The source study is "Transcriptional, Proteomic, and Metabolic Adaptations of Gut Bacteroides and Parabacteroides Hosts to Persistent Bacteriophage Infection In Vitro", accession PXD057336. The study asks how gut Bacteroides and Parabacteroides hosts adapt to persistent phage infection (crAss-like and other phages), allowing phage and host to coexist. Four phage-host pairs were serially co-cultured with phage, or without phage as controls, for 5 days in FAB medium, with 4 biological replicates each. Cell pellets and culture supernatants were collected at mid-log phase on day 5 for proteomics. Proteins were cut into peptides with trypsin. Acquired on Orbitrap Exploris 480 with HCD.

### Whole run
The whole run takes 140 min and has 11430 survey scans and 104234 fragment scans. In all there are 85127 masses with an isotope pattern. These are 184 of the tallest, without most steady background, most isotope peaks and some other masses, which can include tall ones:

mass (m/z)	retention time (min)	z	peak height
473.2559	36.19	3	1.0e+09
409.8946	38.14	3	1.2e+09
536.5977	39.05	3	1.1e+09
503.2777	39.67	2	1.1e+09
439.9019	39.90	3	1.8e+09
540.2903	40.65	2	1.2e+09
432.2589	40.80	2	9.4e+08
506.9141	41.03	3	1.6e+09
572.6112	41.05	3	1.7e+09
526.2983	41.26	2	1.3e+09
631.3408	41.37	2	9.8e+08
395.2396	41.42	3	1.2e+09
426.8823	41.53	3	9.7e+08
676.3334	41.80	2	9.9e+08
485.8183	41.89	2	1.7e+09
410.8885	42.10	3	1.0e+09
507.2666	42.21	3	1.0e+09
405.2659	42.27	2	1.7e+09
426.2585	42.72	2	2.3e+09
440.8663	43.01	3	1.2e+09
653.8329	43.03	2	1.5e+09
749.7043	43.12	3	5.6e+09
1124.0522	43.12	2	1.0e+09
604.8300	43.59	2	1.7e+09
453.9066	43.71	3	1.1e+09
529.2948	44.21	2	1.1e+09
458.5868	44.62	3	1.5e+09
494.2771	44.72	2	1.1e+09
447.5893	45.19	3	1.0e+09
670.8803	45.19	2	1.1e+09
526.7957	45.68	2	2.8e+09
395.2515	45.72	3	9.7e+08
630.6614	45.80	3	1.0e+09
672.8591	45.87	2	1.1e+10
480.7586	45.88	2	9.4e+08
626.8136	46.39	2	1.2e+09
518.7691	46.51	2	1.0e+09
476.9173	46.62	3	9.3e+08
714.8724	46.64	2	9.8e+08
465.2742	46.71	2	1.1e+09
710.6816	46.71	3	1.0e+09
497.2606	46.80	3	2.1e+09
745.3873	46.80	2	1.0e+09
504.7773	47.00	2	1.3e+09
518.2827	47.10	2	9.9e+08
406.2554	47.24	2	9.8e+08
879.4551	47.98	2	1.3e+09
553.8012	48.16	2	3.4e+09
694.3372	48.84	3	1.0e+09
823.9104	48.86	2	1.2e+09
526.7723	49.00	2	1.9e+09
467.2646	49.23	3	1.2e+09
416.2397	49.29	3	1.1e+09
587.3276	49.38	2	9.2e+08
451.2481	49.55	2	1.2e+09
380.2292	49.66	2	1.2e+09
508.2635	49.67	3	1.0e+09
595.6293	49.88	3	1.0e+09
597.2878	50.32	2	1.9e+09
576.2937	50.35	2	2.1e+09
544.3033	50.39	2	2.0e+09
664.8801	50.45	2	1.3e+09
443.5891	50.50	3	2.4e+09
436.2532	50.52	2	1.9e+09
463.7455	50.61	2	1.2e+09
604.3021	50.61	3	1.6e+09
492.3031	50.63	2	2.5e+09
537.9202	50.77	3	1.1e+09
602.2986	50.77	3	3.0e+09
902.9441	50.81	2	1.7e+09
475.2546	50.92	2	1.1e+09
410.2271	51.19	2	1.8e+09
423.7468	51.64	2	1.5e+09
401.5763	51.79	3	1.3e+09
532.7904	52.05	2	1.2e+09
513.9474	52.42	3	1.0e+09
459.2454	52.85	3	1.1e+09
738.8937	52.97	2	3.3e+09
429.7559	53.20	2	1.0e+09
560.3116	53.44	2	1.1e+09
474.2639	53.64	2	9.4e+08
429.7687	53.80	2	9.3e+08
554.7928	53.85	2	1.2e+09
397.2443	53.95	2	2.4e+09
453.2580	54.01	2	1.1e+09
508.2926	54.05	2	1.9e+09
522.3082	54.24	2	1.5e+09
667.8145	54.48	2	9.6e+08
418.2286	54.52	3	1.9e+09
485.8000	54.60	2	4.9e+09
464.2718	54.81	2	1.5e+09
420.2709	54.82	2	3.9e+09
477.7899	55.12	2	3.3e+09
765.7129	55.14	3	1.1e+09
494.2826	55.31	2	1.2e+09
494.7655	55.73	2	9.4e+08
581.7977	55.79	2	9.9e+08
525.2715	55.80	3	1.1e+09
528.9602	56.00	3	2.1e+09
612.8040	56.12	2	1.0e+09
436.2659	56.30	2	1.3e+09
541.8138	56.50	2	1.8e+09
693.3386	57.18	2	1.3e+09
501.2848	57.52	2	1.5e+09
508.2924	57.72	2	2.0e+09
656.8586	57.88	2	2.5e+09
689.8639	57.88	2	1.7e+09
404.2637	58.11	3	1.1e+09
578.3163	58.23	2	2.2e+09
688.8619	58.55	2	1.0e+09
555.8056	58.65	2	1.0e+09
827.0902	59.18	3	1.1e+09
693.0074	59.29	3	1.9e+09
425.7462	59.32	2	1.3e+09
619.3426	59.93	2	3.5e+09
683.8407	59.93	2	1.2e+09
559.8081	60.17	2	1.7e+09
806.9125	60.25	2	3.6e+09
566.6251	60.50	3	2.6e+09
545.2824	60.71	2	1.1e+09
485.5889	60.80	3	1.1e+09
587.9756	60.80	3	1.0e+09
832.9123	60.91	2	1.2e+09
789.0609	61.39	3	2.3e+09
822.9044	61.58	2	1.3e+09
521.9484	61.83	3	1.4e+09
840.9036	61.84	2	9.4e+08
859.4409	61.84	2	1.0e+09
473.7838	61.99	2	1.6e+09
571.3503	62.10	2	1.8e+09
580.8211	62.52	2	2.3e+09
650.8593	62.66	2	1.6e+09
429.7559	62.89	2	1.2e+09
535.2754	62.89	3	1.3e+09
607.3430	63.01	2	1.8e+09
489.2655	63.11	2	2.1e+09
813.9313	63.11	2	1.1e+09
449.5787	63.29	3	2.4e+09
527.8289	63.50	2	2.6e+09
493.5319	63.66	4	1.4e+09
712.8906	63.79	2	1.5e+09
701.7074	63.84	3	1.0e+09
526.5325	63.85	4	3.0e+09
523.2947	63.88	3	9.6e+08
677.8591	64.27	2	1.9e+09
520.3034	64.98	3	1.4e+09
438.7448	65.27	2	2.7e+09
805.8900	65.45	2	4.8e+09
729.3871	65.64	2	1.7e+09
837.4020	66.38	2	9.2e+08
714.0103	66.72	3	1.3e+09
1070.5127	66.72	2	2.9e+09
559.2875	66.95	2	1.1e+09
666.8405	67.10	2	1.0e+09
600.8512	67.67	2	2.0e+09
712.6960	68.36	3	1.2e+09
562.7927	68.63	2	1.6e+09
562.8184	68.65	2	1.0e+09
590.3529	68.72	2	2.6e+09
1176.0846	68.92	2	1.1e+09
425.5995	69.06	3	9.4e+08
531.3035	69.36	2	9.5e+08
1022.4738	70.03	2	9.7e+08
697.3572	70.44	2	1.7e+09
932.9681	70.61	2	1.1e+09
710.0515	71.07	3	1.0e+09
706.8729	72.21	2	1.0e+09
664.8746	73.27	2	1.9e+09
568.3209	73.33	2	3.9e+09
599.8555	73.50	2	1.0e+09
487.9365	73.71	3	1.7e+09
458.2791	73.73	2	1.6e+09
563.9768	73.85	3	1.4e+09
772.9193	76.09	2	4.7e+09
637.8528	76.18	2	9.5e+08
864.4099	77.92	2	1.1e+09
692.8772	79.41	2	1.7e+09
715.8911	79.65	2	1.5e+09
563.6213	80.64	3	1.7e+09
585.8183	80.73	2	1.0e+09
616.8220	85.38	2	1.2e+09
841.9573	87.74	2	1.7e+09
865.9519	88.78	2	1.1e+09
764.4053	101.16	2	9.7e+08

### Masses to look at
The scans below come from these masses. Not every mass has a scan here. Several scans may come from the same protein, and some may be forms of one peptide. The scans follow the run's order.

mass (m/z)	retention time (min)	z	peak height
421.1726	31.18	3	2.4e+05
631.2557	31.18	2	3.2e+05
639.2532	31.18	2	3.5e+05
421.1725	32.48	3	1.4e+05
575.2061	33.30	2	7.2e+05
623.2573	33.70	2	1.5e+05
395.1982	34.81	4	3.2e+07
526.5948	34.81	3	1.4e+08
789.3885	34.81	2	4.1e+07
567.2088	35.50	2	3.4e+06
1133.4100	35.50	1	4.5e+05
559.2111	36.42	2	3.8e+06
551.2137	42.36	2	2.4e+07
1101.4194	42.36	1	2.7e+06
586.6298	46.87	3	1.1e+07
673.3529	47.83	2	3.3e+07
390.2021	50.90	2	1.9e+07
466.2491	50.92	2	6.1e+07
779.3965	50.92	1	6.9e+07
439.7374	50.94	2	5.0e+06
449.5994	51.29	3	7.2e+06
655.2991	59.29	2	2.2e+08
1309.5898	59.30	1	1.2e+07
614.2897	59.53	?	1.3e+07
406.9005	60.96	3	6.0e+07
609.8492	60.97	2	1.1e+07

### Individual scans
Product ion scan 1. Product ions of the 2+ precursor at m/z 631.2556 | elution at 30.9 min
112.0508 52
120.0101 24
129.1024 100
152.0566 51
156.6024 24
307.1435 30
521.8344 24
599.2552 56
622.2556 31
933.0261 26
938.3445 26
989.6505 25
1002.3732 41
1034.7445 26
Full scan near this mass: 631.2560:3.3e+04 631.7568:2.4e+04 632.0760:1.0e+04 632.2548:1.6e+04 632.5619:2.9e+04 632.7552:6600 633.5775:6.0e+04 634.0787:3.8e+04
Peak labels: y2 +C(cam)K = 307.1435 | y9 = 1002.3732 | y1-18 = 129.1024 | b9-17 = 938.3445 | parent-64^2 = 599.2552 | parent-18^2 = 622.2556
Proposed peptide: KMTGAGM(ox)M(ox)DC(cam)K
Reliability: 0.60
Source protein: Elongation factor Ts (tsf, A0A415MTS2, Bacteroides intestinalis), if the peptide is right

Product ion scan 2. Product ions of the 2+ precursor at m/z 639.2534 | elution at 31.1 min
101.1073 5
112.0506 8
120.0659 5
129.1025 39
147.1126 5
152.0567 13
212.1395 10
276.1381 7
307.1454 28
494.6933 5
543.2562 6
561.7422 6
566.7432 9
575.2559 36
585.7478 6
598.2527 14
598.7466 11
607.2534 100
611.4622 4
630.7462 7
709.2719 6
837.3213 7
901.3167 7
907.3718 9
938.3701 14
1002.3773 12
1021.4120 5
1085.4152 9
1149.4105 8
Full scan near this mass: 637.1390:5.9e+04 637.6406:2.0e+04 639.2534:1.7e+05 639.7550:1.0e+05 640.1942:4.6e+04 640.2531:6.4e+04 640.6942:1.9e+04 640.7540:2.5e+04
Peak labels: y1 +K = 147.1126 | y2 +C(cam) = 307.1454 | y8 = 901.3167 | y9 +T = 1002.3773 | y10 +M(ox) = 1149.4105 | b2 +KM(ox) = 276.1381 | y1-18 = 129.1025 | y10-64 = 1085.4152 | b2-64 = 212.1395 | b9-64 = 907.3718 | a1 = 101.1073 | parent-64^2 = 607.2534 | parent-17^2 = 630.7462
Proposed peptide: KM(ox)TGAGMM(diox)DC(cam)K
Reliability: 0.60
Next best: KM(ox)TGAGM(diox)MDC(cam)K [0.30]
The fragments leave the site open.
Source protein: Elongation factor Ts (tsf, A0A415MTS2, Bacteroides intestinalis)

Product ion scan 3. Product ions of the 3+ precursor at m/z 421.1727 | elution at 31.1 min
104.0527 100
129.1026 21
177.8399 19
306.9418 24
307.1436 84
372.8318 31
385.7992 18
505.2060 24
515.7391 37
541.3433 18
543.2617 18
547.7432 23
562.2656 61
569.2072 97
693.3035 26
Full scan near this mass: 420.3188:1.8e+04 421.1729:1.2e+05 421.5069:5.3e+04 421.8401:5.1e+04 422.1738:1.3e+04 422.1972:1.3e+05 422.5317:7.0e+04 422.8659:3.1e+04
Peak labels: y2 +C(cam)K = 307.1436 | y4 +M(ox)D = 569.2072 | b6 = 562.2656 | b7 +M = 693.3035 | y1-18 = 129.1026 | y4-64 = 505.2060 | imm M = 104.0527
Proposed peptide: KM(ox)TGAGMM(ox)DC(cam)K
Reliability: 0.75
Next best: KMTGAGM(ox)M(ox)DC(cam)K [0.10]; KM(ox)TGAGM(ox)MDC(cam)K [0.05]
The fragments leave the site open.
Source protein: Elongation factor Ts (tsf, A0A415MTS2, Bacteroides intestinalis)

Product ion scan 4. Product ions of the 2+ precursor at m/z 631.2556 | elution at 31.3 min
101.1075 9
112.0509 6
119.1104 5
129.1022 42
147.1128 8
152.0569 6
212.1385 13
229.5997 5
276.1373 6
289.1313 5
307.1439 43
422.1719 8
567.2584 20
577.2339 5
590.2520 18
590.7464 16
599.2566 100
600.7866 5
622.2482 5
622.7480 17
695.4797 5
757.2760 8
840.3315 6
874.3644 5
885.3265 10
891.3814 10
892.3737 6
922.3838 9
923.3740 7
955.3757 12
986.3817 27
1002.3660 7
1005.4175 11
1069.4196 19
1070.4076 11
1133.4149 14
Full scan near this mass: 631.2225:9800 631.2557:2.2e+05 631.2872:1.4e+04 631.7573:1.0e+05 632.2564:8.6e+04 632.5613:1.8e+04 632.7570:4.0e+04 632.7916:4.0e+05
Peak labels: y1 +K = 147.1128 | y2 +C(cam) = 307.1439 | y3 +D = 422.1719 | y6 +GM(ox)M = 757.2760 | y8 +GA = 885.3265 | y9 +T = 986.3817 | y10 +M(ox) = 1133.4149 | b2 +KM(ox) = 276.1373 | b8 = 840.3315 | b9 +D = 955.3757 | y1-18 = 129.1022 | y2-18 = 289.1313 | y9-64 = 922.3838 | y10-64 = 1069.4196 | b2-64 = 212.1385 | a1 = 101.1075 | parent-64^2 = 599.2566 | parent-18^2 = 622.2482 | parent-17^2 = 622.7480
Proposed peptide: KM(ox)TGAGM(ox)MDC(cam)K
Reliability: 0.55
Next best: KM(ox)TGAGMM(ox)DC(cam)K [0.45]
The fragments leave the site open.
Source protein: Elongation factor Ts (tsf, A0A415MTS2, Bacteroides intestinalis)

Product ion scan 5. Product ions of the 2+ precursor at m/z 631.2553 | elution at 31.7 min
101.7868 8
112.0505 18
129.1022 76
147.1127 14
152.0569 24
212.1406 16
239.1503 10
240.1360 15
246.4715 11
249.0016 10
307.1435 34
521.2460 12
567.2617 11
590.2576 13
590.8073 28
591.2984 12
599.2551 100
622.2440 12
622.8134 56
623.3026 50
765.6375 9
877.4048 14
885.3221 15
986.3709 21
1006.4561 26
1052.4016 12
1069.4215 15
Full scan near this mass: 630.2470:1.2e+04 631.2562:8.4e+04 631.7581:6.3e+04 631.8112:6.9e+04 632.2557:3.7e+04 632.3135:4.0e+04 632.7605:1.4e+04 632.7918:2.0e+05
Peak labels: y1 +K = 147.1127 | y2 +C(cam) = 307.1435 | y8 = 885.3221 | y9 +T = 986.3709 | y1-18 = 129.1022 | b2-64 = 212.1406 | parent-64^2 = 599.2551 | parent-18^2 = 622.2440
Proposed peptide: KM(ox)TGAGMM(ox)DC(cam)K
Reliability: 0.60
Next best: KM(ox)TGAGM(ox)MDC(cam)K [0.30]
The fragments leave the site open.
Source protein: Elongation factor Ts (tsf, A0A415MTS2, Bacteroides intestinalis)

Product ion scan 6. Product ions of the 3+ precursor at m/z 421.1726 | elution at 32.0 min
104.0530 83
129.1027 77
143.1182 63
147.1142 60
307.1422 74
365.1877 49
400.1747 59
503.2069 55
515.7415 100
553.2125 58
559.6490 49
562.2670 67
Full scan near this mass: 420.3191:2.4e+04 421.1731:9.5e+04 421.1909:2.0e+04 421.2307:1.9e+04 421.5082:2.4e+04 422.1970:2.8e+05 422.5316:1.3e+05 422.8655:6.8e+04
Peak labels: y1 +K = 147.1142 | y2 +C(cam) = 307.1422 | y4 +MD = 553.2125 | b6 = 562.2670 | y1-18 = 129.1027 | imm M = 104.0530
Proposed peptide: KM(ox)TGAGM(ox)MDC(cam)K
Reliability: 0.70
Next best: KM(ox)TGAGMM(ox)DC(cam)K [0.15]
The fragments leave the site open.
Source protein: Elongation factor Ts (tsf, A0A415MTS2, Bacteroides intestinalis)

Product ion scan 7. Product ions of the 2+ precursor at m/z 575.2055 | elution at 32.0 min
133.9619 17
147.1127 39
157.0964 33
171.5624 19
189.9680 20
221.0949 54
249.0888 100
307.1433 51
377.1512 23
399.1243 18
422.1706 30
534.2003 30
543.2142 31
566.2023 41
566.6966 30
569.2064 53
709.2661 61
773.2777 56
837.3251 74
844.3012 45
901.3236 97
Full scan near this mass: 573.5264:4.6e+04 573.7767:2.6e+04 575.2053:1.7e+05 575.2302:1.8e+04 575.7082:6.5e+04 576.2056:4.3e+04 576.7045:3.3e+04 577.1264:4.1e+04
Peak labels: y1 +K = 147.1127 | y2 +C(cam) = 307.1433 | y3 +D = 422.1706 | y7 = 844.3012 | y8 +G = 901.3236 | b2 +M(ox)T = 249.0888 | b4 +GA = 377.1512 | a2 = 221.0949 | parent-18^2 = 566.2023 | parent-17^2 = 566.6966
Proposed peptide: M(ox)TGAGM(diox)MDC(cam)K
Reliability: 0.50
Next best: M(ox)TGAGMM(diox)DC(cam)K [0.40]
The fragments leave the site open.
Source protein: Elongation factor Ts (tsf, A0A415MTS2, Bacteroides intestinalis)

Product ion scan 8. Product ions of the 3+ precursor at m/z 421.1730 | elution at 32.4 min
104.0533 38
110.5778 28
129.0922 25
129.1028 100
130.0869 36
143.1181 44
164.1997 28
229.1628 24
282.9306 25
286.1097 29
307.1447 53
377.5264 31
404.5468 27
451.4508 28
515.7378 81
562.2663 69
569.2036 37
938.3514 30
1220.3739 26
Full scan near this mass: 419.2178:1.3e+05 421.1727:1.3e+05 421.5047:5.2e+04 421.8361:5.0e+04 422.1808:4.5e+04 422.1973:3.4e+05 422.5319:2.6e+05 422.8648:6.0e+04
Peak labels: y2 +C(cam)K = 307.1447 | y4 +M(ox)D = 569.2036 | b6 = 562.2663 | y1-18 = 129.1028 | y1-17 = 130.0869 | b9-17 = 938.3514 | imm M = 104.0533
Proposed peptide: KM(ox)TGAGMM(ox)DC(cam)K
Reliability: 0.75
Next best: KMTGAGM(ox)M(ox)DC(cam)K [0.05]; KM(ox)TGAGM(ox)MDC(cam)K [0.05]
The fragments leave the site open.
Source protein: Elongation factor Ts (tsf, A0A415MTS2, Bacteroides intestinalis)

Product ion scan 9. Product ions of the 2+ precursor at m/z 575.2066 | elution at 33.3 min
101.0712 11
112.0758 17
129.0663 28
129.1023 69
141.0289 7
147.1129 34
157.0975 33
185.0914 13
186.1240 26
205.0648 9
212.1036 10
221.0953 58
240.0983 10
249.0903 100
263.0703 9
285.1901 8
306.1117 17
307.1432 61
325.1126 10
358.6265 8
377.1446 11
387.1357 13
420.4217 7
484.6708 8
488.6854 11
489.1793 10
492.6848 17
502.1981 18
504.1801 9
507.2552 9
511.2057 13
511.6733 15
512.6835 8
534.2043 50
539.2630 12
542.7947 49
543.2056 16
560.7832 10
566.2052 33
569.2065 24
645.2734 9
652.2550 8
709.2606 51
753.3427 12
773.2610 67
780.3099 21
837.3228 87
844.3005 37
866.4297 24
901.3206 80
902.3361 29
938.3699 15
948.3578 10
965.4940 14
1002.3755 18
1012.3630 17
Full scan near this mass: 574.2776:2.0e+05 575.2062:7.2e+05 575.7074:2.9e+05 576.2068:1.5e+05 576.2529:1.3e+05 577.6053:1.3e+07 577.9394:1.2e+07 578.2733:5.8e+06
Peak labels: y1 +K = 147.1129 | y2 +C(cam) = 307.1432 | y5^2 +M(diox)MD = 358.6265 | y6 +G = 773.2610 | y6^2 = 387.1357 | y7 +A = 844.3005 | y8 +G = 901.3206 | y9 +T = 1002.3755 | b2 +M(ox)T = 249.0903 | b3 +G = 306.1117 | b4 +A = 377.1446 | y1-18 = 129.1023 | y9-18^2 = 492.6848 | b2-64 = 185.0914 | a2 = 221.0953 | parent-64^2 = 543.2056 | parent-18^2 = 566.2052 | GA-28 internal = 101.0712 | GA internal = 129.0663
Proposed peptide: M(ox)TGAGM(diox)MDC(cam)K
Reliability: 0.55
Next best: M(ox)TGAGMM(diox)DC(cam)K [0.35]
The fragments leave the site open.
Source protein: Elongation factor Ts (tsf, A0A415MTS2, Bacteroides intestinalis)

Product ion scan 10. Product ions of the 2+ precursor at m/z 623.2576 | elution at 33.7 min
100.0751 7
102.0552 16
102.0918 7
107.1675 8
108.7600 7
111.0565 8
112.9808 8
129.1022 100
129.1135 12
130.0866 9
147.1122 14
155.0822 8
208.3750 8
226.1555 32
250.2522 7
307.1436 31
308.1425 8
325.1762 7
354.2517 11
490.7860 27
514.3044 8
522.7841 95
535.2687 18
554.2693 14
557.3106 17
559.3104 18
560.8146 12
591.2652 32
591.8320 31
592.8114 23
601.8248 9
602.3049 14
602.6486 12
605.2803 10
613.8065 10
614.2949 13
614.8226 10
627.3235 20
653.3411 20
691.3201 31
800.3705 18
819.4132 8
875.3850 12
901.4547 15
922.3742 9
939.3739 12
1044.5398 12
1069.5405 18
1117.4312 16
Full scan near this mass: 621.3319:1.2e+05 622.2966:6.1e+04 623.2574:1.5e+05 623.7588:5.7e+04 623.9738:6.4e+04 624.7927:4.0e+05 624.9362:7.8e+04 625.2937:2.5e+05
Peak labels: y1 +K = 147.1122 | y2 +C(cam) = 307.1436 | y10 = 1117.4312 | b9 = 939.3739 | y1-18 = 129.1022 | y1-17 = 130.0866 | y9-64 = 922.3742
Proposed peptide: KMTGAGMM(ox)DC(cam)K
Reliability: 0.40
Next best: KMTGAGM(ox)MDC(cam)K [0.35]; KM(ox)TGAGMMDC(cam)K [0.15]
The fragments leave the site open.
Source protein: Elongation factor Ts (tsf, A0A415MTS2, Bacteroides intestinalis)
Apparently also in the isolation window: RPDGQVM(ox)PAGDTNPNKR (3+, m/z 623.64): b5 = 554.2693 | b6 = 653.3411 | b7 = 800.3705 | y8 = 901.4547 | y10 = 1069.5405

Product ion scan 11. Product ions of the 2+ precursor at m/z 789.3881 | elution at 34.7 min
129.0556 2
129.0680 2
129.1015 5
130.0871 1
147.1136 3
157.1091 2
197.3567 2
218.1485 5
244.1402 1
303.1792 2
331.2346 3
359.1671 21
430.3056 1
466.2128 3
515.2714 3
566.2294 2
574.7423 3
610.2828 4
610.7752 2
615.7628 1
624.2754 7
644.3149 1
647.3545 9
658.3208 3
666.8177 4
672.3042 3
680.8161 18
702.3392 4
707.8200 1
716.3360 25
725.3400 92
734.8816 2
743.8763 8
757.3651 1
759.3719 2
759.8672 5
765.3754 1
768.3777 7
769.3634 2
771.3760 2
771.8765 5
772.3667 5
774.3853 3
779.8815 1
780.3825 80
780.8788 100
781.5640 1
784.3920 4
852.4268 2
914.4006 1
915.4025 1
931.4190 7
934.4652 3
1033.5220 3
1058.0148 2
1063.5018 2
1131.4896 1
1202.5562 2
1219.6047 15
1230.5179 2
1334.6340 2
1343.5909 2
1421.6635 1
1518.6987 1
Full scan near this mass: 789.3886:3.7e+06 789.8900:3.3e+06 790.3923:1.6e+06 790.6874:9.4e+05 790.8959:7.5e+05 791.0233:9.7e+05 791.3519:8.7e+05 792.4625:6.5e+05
Peak labels: y1 +K = 147.1136 | y2 +A = 218.1485 | y3 +L = 331.2346 | y4 +V = 430.3056 | y6 +GC(cam) = 647.3545 | y9 +ASE = 934.4652 | y10 +E = 1063.5018 | y11 +R = 1219.6047 | y12 +D = 1334.6340 | y13 +S = 1421.6635 | b2 +RS = 244.1402 | b3 +D = 359.1671 | b4 +R = 515.2714 | b5 +E = 644.3149 | b8 +ASE = 931.4190 | b8^2 = 466.2128 | b10^2 +GC(cam) = 574.7423 | b11^2 +V = 624.2754 | b12^2 +L = 680.8161 | b13^2 +A = 716.3360 | y1-18 = 129.1015 | y1-17 = 130.0871 | y7-17 = 759.3719 | y13-18^2 = 702.3392 | b8-17 = 914.4006 | b10-17^2 = 566.2294 | b11-17 = 1230.5179 | b11-17^2 = 615.7628 | b12-17 = 1343.5909 | b12-17^2 = 672.3042 | b13-17^2 = 707.8200 | parent-18^2 = 780.3825 | parent-17^2 = 780.8788 | b8-17 M+1 = 915.4025
Proposed peptide: RSDREASEGC(cam)VLAK
Reliability: 0.99
Source protein: Elongation factor Ts (tsf, A0A415MTS2, Bacteroides intestinalis)

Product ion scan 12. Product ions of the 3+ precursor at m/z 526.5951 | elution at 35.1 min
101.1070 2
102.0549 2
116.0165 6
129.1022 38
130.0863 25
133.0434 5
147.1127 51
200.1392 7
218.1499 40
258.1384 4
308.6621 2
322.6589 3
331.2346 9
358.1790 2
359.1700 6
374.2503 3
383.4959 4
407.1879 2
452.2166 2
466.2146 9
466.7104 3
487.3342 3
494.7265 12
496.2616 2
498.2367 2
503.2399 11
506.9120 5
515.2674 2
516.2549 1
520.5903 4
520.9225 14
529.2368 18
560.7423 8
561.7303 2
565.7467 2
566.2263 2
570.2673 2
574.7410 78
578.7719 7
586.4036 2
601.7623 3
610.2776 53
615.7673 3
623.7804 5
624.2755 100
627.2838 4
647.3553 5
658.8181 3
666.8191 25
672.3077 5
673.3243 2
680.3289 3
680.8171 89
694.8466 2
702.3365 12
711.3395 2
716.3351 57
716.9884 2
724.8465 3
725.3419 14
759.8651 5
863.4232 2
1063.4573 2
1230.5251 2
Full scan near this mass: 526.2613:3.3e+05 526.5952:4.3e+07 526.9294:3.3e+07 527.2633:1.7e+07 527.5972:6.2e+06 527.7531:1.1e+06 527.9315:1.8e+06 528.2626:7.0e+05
Same neutral mass as scan 11, at another charge and at about the same time. Recurring here: that scan's b10^2, b11^2, b12^2, b13^2, y1, y2, y3 and y6.
Peak labels: y1 +K = 147.1127 | y2 +A = 218.1499 | y3 +L = 331.2346 | y6 +GC(cam)V = 647.3553 | y8 +SE = 863.4232 | y13^2 = 711.3395 | b3 +RSD = 359.1700 | b4 +R = 515.2674 | b4^2 = 258.1384 | b5^2 +E = 322.6589 | b6^2 +A = 358.1790 | b8^2 +SE = 466.2146 | b9^2 +G = 494.7265 | b10^2 +C(cam) = 574.7410 | b11^2 +V = 624.2755 | b12^2 +L = 680.8171 | b13^2 +A = 716.3351 | y1-18 = 129.1022 | y1-17 = 130.0863 | y2-18 = 200.1392 | y12-18^2 = 658.8181 | y13-18^2 = 702.3365 | b4-17 = 498.2367 | b5-17 = 627.2838 | b10-17^2 = 566.2263 | b11-17 = 1230.5251 | b11-17^2 = 615.7673 | b12-17^2 = 672.3077 | parent-18^3 = 520.5903 | parent-17^3 = 520.9225 | imm K = 101.1070 | imm E = 102.0549 | imm C(cam) = 133.0434
Proposed peptide: RSDREASEGC(cam)VLAK
Reliability: 0.99
Source protein: Elongation factor Ts (tsf, A0A415MTS2, Bacteroides intestinalis)

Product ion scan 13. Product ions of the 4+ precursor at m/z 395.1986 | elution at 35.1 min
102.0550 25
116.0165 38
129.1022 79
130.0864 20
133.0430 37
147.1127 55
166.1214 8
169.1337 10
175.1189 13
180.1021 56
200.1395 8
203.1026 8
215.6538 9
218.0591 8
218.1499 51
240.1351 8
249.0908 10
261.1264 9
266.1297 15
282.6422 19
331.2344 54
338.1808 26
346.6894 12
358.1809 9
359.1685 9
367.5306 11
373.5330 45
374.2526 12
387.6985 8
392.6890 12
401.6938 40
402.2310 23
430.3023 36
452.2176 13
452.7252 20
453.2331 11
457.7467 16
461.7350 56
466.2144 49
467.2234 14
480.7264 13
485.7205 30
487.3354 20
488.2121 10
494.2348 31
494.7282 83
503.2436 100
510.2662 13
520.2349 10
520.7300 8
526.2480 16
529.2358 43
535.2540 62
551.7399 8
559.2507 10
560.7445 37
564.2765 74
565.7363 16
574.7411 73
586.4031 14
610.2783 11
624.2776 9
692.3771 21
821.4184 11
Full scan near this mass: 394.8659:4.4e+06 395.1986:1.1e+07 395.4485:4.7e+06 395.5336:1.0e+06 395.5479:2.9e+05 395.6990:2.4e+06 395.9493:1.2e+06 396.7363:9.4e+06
The same neutral mass as scan 12, at another charge and at about the same time. The peaks in common include scan 12's b6^2, b8^2, b9^2, b10^2, b11^2, y1, y2 and y3.
Peak labels: y1 +K = 147.1127 | y2 +A = 218.1499 | y3 +L = 331.2344 | y3^2 = 166.1214 | y4 +V = 430.3023 | y4^2 = 215.6538 | b3 +RSD = 359.1685 | b6^2 +REA = 358.1809 | b7^2 +S = 401.6938 | b8^2 +E = 466.2144 | b9^2 +G = 494.7282 | b10^2 +C(cam) = 574.7411 | b11^2 +V = 624.2776 | y1-18 = 129.1022 | y1-17 = 130.0864 | y2-18 = 200.1395 | b7-18^2 = 392.6890 | b9-18^2 = 485.7205 | b10-18^2 = 565.7363 | SDRE internal = 488.2121 | imm E = 102.0550 | imm C(cam) = 133.0430
Proposed peptide: RSDREASEGC(cam)VLAK
Reliability: 0.75
Next best: RSERDASEGC(cam)VLAK [0.20]
More than one sequence is compatible with the scan.
Source protein: Elongation factor Ts (tsf, A0A415MTS2, Bacteroides intestinalis), if the peptide is right
Apparently also in the isolation window: LM(ox)TEKPEYR (3+, m/z 394.87): y1 = 175.1189 | b2 = 261.1264 | y2 = 338.1808 | y3 = 467.2234 | y4 = 564.2765 | y5 = 692.3771 | y6 = 821.4184

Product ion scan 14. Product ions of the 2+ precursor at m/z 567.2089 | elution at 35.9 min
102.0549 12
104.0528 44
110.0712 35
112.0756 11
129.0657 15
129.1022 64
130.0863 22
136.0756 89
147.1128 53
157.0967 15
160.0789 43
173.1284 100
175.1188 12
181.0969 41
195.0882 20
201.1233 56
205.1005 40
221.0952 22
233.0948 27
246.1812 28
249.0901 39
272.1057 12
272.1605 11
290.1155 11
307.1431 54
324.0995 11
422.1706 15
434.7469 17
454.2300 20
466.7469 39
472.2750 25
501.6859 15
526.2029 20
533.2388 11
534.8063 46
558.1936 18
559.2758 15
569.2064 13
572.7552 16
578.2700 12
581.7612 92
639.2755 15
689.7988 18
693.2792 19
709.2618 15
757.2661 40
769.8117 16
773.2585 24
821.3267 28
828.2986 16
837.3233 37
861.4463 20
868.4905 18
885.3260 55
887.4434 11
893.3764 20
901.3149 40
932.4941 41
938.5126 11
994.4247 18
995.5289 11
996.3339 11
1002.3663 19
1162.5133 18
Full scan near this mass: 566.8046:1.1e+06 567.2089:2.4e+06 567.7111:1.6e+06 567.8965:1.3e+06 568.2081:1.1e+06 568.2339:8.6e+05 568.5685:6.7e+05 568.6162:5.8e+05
Peak labels: y1 +K = 147.1128 | y2 +C(cam) = 307.1431 | y3 +D = 422.1706 | y4 +M(ox) = 569.2064 | y6 +GM(ox) = 773.2585 | y8 +GA = 901.3149 | y9 +T = 1002.3663 | y9^2 = 501.6859 | b2 +MT = 233.0948 | b3 +G = 290.1155 | y1-18 = 129.1022 | y1-17 = 130.0863 | y6-64 = 709.2618 | y8-64 = 837.3233 | b3-18 = 272.1057 | a2 = 205.1005 | parent-18^2 = 558.1936 | imm M = 104.0528
Proposed peptide: MTGAGM(ox)M(ox)DC(cam)K
Reliability: 0.90
Next best: M(ox)TGAGMM(ox)DC(cam)K [0.05]
The fragments leave the site open.
Source protein: Elongation factor Ts (tsf, A0A415MTS2, Bacteroides intestinalis)

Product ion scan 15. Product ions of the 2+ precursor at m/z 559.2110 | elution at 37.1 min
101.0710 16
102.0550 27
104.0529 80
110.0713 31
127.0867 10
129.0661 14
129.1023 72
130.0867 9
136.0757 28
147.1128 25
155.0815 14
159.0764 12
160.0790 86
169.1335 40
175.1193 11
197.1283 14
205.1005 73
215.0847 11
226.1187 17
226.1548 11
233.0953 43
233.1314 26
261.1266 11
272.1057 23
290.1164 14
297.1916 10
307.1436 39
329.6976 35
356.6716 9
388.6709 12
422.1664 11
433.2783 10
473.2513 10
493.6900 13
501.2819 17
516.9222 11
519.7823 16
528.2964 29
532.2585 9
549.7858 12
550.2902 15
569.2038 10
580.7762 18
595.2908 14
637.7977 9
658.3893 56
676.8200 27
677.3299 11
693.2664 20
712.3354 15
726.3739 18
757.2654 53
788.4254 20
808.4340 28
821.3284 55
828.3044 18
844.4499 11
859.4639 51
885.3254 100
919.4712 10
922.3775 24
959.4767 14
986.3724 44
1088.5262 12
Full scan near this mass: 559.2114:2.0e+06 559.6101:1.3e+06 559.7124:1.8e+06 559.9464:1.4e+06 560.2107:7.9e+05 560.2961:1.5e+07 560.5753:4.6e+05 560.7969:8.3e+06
Compared with scan 14, the neutral mass is about 16.00 Da lighter. Recurring here: scan 14's b2, b3, y1, y2, y3 and y4. Shifted by that mass, divided by the ion's charge: that scan's y6 to 757.2654, y8 to 885.3254, y9 to 986.3724, y9^2 to 493.6900.
Peak labels: y1 +K = 147.1128 | y2 +C(cam) = 307.1436 | y3 +D = 422.1664 | y4 +M(ox) = 569.2038 | y6 +GM = 757.2654 | y7 +A = 828.3044 | y8 +G = 885.3254 | y9 +T = 986.3724 | y9^2 = 493.6900 | b2 +MT = 233.0953 | b3 +G = 290.1164 | y1-18 = 129.1023 | y1-17 = 130.0867 | y6-64 = 693.2664 | y8-64 = 821.3284 | y9-64 = 922.3775 | b2-18 = 215.0847 | b3-18 = 272.1057 | a2 = 205.1005 | imm M = 104.0529
Proposed peptide: MTGAGMM(ox)DC(cam)K
Reliability: 0.95
Next best: MTGAGM(ox)MDC(cam)K [0.05]
The fragments leave the site open.
Source protein: Elongation factor Ts (tsf, A0A415MTS2, Bacteroides intestinalis)

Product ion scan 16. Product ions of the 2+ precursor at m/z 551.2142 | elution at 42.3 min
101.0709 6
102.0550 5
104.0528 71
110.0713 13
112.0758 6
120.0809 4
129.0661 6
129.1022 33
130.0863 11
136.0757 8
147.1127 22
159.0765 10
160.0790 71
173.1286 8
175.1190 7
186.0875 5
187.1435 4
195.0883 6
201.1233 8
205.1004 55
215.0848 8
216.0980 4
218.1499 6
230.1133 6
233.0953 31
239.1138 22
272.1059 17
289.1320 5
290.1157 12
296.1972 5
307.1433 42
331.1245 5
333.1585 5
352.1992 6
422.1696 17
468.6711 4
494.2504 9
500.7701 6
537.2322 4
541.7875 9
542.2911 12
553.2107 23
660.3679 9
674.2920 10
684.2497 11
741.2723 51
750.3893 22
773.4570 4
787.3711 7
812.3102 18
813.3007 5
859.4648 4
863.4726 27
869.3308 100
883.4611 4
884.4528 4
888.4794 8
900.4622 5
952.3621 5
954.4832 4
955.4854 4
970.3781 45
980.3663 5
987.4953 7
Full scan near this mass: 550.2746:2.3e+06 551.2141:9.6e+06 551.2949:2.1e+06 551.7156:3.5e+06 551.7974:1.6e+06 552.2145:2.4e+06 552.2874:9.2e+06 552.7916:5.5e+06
Relative to scan 15, this peptide measures about 15.99 Da lighter. Recurring here: scan 15's b2, b3, y1, y2 and y3. Shifted by that mass: that scan's y4 to 553.2107, y6 to 741.2723, y7 to 812.3102, y8 to 869.3308, y9 to 970.3781.
Peak labels: y1 +K = 147.1127 | y2 +C(cam) = 307.1433 | y3 +D = 422.1696 | y4 +M = 553.2107 | y5 +M = 684.2497 | y6 +G = 741.2723 | y7 +A = 812.3102 | y8 +G = 869.3308 | y9 +T = 970.3781 | b2 +MT = 233.0953 | b3 +G = 290.1157 | y1-18 = 129.1022 | y1-17 = 130.0863 | y2-18 = 289.1320 | y9-18 = 952.3621 | b2-18 = 215.0848 | b3-18 = 272.1059 | a2 = 205.1004 | GA-28 internal = 101.0709 | GA internal = 129.0661 | TG internal = 159.0765 | GAG internal = 186.0875 | TGA internal = 230.1133 | imm M = 104.0528
Proposed peptide: MTGAGMMDC(cam)K
Reliability: 0.99
Source protein: Elongation factor Ts (tsf, A0A415MTS2, Bacteroides intestinalis)
Apparently also in the isolation window: ISLIHC(cam)TEK (2+, m/z 550.79): b2 = 201.1233 | y4 = 537.2322 | y5 = 674.2920 | y6 = 787.3711 | y7 = 900.4622 | y8 = 987.4953

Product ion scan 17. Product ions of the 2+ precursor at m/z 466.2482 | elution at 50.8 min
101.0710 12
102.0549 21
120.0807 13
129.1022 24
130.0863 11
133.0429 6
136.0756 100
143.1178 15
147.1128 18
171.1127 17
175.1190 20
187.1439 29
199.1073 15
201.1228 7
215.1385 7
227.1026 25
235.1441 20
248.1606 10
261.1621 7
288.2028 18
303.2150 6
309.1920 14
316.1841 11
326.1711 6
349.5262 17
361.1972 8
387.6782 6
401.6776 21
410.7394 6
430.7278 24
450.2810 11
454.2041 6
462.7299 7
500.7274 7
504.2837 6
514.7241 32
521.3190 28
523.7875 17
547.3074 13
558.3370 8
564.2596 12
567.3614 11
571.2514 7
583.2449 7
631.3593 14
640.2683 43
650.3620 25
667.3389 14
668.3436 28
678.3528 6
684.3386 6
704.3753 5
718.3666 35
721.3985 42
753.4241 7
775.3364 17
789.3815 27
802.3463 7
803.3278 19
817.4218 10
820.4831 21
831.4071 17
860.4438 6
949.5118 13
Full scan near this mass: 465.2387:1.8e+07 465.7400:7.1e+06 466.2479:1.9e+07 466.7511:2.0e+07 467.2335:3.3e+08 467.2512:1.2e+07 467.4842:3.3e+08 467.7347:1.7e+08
Peak labels: y1 +K = 147.1128 | y2 +T = 248.1606 | y5 +ADI = 547.3074 | y6 +M = 678.3528 | y8 +VT(-h2o) = 860.4438 | y8^2 = 430.7278 | b2 +AV = 171.1127 | b6 = 571.2514 | b7 +I = 684.3386 | y1-18 = 129.1022 | y1-17 = 130.0863 | a2 = 143.1178
Proposed peptide: AVT(-h2o)MADITK
Reliability: 0.40
Source protein: Elongation factor Ts (tsf, A0A415MTS2, Bacteroides intestinalis), if the peptide is right

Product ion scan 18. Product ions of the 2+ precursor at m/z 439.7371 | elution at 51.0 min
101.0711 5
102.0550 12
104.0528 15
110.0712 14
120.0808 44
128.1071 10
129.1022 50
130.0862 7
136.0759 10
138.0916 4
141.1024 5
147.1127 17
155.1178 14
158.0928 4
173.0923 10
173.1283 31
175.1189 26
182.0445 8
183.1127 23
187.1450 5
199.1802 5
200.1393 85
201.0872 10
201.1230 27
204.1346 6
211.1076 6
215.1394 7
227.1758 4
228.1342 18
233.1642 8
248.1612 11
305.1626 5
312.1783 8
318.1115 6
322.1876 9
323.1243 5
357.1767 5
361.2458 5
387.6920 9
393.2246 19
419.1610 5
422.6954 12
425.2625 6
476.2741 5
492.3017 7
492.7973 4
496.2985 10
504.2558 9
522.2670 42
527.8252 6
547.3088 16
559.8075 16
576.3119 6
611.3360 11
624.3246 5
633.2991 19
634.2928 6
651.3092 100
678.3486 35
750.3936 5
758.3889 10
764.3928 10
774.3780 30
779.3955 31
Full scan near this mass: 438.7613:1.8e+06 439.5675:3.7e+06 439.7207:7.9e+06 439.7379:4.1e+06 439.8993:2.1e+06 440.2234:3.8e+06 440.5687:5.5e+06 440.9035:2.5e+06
Peak labels: y1 +K = 147.1127 | y2 +T = 248.1612 | y3 +I = 361.2458 | y4 +D = 476.2741 | y5 +A = 547.3088 | y6 +M = 678.3486 | y7 +T = 779.3955 | b2 +VT = 201.1230 | y1-18 = 129.1022 | y1-17 = 130.0862 | b2-18 = 183.1127 | a2 = 173.1283 | MAD internal = 318.1115 | TMAD internal = 419.1610 | imm M = 104.0528
Proposed peptide: VTMADITK
Reliability: 0.99
Source protein: Elongation factor Ts (tsf, A0A415MTS2, Bacteroides intestinalis)

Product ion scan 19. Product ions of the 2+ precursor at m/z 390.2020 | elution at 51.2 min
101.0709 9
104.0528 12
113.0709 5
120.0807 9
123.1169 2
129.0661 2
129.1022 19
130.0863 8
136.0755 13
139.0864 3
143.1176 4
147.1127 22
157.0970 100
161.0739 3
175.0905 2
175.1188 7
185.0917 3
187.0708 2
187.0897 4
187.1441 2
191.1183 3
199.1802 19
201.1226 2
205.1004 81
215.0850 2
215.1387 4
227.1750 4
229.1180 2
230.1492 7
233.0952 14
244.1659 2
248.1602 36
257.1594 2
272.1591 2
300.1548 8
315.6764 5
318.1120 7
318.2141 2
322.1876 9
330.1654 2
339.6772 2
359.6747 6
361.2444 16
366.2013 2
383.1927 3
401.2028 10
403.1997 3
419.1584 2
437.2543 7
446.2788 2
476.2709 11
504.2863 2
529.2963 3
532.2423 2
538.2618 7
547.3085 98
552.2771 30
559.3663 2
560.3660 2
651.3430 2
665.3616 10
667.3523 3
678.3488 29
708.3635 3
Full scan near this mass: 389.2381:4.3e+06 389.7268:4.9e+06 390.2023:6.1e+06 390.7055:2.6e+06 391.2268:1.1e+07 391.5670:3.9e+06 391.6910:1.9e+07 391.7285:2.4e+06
Against scan 18, this peptide measures about 99.07 Da lighter. The peaks in common include that scan's y1, y2, y3, y4, y5 and y6.
Peak labels: y1 +K = 147.1127 | y2 +T = 248.1602 | y3 +I = 361.2444 | y4 +D = 476.2709 | y5 +A = 547.3085 | y6 +M = 678.3488 | y6^2 = 339.6772 | b2 +TM = 233.0952 | b4 +AD = 419.1584 | b5 +I = 532.2423 | y1-18 = 129.1022 | y1-17 = 130.0863 | y2-18 = 230.1492 | y5-18 = 529.2963 | b2-18 = 215.0850 | a2 = 205.1004 | AD internal = 187.0708 | IT-28 internal = 187.1441 | DI-28 internal = 201.1226 | IT internal = 215.1387 | DI internal = 229.1180 | ADI internal = 300.1548 | MAD internal = 318.1120 | DIT internal = 330.1654 | ADIT internal = 401.2028 | imm M = 104.0528
Proposed peptide: TMADITK
Reliability: 0.99
Source protein: Elongation factor Ts (tsf, A0A415MTS2, Bacteroides intestinalis)

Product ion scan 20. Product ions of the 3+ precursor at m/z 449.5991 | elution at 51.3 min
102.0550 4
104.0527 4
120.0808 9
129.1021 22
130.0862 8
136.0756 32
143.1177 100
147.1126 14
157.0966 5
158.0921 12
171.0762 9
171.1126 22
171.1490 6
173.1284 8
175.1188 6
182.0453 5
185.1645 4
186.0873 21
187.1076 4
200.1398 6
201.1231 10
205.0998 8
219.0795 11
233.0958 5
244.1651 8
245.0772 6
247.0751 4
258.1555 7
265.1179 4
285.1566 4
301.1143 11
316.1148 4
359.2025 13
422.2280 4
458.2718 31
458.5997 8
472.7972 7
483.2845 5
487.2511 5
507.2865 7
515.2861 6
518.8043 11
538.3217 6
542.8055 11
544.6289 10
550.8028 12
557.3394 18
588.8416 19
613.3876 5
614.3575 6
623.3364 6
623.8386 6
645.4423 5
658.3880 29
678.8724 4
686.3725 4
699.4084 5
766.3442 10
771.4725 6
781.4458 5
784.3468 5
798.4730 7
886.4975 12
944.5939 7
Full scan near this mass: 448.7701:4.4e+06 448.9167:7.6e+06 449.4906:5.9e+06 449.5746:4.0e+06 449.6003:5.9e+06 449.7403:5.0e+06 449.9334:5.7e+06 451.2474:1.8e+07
Peak labels: y1 +K = 147.1126 | y5 = 645.4423 | y8 +ADI = 944.5939 | y8^2 = 472.7972 | y9^2 +M = 538.3217 | y10^2 +T = 588.8416 | b2 +AV = 171.1126 | y1-18 = 129.1021 | y1-17 = 130.0862 | y3-17^2 = 200.1398 | a2 = 143.1177 | a3 = 244.1651 | imm M = 104.0527
Proposed peptide: AVTMADITKLRK
Reliability: 0.90
Source protein: Elongation factor Ts (tsf, A0A415MTS2, Bacteroides intestinalis)

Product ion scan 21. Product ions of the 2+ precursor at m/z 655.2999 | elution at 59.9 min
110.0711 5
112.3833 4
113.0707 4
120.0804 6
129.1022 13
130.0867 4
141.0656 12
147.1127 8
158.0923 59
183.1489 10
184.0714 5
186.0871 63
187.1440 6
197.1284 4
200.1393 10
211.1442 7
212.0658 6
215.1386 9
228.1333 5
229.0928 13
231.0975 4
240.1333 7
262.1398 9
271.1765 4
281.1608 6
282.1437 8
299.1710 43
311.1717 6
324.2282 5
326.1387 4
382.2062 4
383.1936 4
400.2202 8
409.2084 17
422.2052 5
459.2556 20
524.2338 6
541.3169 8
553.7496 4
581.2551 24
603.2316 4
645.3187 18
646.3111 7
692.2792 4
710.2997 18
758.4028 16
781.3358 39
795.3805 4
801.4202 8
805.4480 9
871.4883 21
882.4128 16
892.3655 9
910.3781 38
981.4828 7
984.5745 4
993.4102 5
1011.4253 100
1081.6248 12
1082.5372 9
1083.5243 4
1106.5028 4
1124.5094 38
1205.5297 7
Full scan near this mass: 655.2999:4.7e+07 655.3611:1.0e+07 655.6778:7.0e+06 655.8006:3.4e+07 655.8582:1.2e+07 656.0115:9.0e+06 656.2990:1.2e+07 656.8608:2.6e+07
Peak labels: y1 +K = 147.1127 | y2 +D = 262.1398 | y3 +F = 409.2084 | y4 +D = 524.2338 | y5 +G = 581.2551 | y6 +E = 710.2997 | y7 +A = 781.3358 | y8 +E = 910.3781 | y9 +T = 1011.4253 | y10 +L = 1124.5094 | b2 +NA = 186.0871 | b3 +L = 299.1710 | b4 +T = 400.2202 | y1-18 = 129.1022 | y1-17 = 130.0867 | y8-18 = 892.3655 | y9-18 = 993.4102 | y10-18 = 1106.5028 | y10-18^2 = 553.7496 | b3-18 = 281.1608 | b3-17 = 282.1437 | b4-18 = 382.2062 | b4-17 = 383.1936 | a2 = 158.0923 | a3 = 271.1765 | LT-28 internal = 187.1440 | LT-18 internal = 197.1284 | LT internal = 215.1386 | TE internal = 231.0975 | imm F = 120.0804
Proposed peptide: NALTEAEGDFDK
Reliability: 0.99
Source protein: Elongation factor Ts (tsf, A0A415MTS2, Bacteroides intestinalis)

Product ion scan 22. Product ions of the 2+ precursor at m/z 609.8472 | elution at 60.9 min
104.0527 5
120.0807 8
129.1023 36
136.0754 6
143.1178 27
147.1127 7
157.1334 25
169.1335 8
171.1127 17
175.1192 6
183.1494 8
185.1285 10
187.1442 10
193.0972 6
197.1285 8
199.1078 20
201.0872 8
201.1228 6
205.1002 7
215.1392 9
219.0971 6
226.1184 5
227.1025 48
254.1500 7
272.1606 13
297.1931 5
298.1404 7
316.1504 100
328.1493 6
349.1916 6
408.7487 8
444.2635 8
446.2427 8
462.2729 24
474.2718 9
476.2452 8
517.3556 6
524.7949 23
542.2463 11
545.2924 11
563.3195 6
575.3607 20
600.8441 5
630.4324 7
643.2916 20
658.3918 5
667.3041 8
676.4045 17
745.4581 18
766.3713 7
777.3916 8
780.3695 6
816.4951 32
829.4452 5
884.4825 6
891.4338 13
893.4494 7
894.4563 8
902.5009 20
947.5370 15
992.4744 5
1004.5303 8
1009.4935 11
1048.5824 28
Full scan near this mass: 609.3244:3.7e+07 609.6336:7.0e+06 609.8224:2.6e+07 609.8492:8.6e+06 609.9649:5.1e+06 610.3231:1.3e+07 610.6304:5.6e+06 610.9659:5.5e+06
Compared with scan 20, the neutral mass is about 128.10 Da lighter. Recurring here: scan 20's b2. Moved by the same mass, divided by the ion's charge: that scan's y8 to 816.4951 (y7 here), y8^2 to 408.7487 (y7^2 here), y9^2 to 474.2718 (y8^2 here), y10^2 to 524.7949 (y9^2 here).
Peak labels: y1 +R = 175.1192 | y5 = 630.4324 | y6 +D = 745.4581 | y7 +A = 816.4951 | y7^2 = 408.7487 | y8 +M = 947.5370 | y8^2 = 474.2718 | y9 +T = 1048.5824 | y9^2 = 524.7949 | b2 +AV = 171.1127 | b3 +T = 272.1606 | b3-18 = 254.1500 | a2 = 143.1178 | parent-18^2 = 600.8441 | imm M = 104.0527
Proposed peptide: AVTMADITKLR
Reliability: 0.99
Source protein: Elongation factor Ts (tsf, A0A415MTS2, Bacteroides intestinalis)

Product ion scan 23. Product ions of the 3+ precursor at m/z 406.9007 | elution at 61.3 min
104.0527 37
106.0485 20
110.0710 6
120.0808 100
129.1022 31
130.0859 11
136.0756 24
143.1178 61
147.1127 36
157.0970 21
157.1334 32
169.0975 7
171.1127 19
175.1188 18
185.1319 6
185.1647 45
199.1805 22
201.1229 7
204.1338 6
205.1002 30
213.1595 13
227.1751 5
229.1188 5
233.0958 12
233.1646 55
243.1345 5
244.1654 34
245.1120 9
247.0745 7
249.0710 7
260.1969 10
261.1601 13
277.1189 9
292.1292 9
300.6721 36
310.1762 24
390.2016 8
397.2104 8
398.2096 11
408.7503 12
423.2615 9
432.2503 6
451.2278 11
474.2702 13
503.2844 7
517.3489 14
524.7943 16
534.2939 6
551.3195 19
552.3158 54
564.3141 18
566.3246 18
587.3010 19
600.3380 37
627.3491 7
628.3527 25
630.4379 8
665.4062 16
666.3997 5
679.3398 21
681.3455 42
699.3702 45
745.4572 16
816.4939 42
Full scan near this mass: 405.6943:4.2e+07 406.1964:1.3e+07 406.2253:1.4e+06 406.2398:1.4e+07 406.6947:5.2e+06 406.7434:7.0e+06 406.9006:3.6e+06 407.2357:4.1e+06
The same neutral mass as scan 22, at another charge and at about the same time. Shared peaks include that scan's b2, y1, y6, y7, y7^2, y8^2 and y9^2.
Peak labels: y1 +R = 175.1188 | y4 +TKL = 517.3489 | y6 +DI = 745.4572 | y7 +A = 816.4939 | y7^2 = 408.7503 | y8^2 +M = 474.2702 | y9^2 +T = 524.7943 | b2 +AV = 171.1127 | a2 = 143.1178 | a3 = 244.1654 | imm M = 104.0527
Proposed peptide: AVTMADITKLR
Reliability: 0.99
Source protein: Elongation factor Ts (tsf, A0A415MTS2, Bacteroides intestinalis)

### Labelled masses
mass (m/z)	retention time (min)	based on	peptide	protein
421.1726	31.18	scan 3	KM(ox)TGAGMM(ox)DC(cam)K (site uncertain)	tsf
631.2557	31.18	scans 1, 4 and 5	KM(ox)TGAGMM(ox)DC(cam)K (site uncertain)	tsf
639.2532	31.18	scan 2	KM(ox)TGAGMM(diox)DC(cam)K (site uncertain)	tsf
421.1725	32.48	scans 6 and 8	KM(ox)TGAGMM(ox)DC(cam)K (site uncertain)	tsf
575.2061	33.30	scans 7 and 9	M(ox)TGAGM(diox)MDC(cam)K (site uncertain)	tsf
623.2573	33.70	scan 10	KMTGAGMM(ox)DC(cam)K (site uncertain)	tsf
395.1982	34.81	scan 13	RSDREASEGC(cam)VLAK (uncertain)	tsf, if the peptide is right
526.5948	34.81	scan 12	RSDREASEGC(cam)VLAK	tsf
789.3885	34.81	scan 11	RSDREASEGC(cam)VLAK	tsf
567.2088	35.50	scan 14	MTGAGM(ox)M(ox)DC(cam)K (site uncertain)	tsf
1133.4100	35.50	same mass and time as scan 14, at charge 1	MTGAGM(ox)M(ox)DC(cam)K (site uncertain)	tsf
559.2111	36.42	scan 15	MTGAGMM(ox)DC(cam)K (site uncertain)	tsf
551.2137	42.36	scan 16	MTGAGMMDC(cam)K	tsf
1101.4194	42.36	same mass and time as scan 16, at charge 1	MTGAGMMDC(cam)K	tsf
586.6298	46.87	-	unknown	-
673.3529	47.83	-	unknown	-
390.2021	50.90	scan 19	TMADITK	tsf
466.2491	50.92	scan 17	AVT(-h2o)MADITK (only a guess)	tsf, if the peptide is right
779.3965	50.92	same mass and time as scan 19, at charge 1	TMADITK	tsf
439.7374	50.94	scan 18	VTMADITK	tsf
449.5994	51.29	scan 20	AVTMADITKLRK	tsf
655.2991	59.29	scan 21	NALTEAEGDFDK	tsf
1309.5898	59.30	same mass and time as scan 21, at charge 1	NALTEAEGDFDK	tsf
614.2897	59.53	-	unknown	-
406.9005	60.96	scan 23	AVTMADITKLR	tsf
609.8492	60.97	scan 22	AVTMADITKLR	tsf

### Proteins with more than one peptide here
- Scans 2, 3, 4, 5, 6, 7, 8, 9, 10, 11, 12, 14, 15, 16, 18, 19, 20, 21, 22 and 23: 8 peptides of Elongation factor Ts (tsf, A0A415MTS2, Bacteroides intestinalis). These scans cover residues 2-35 and 51-64 of its 330 residues. Scans 1, 13 and 17 may belong here too.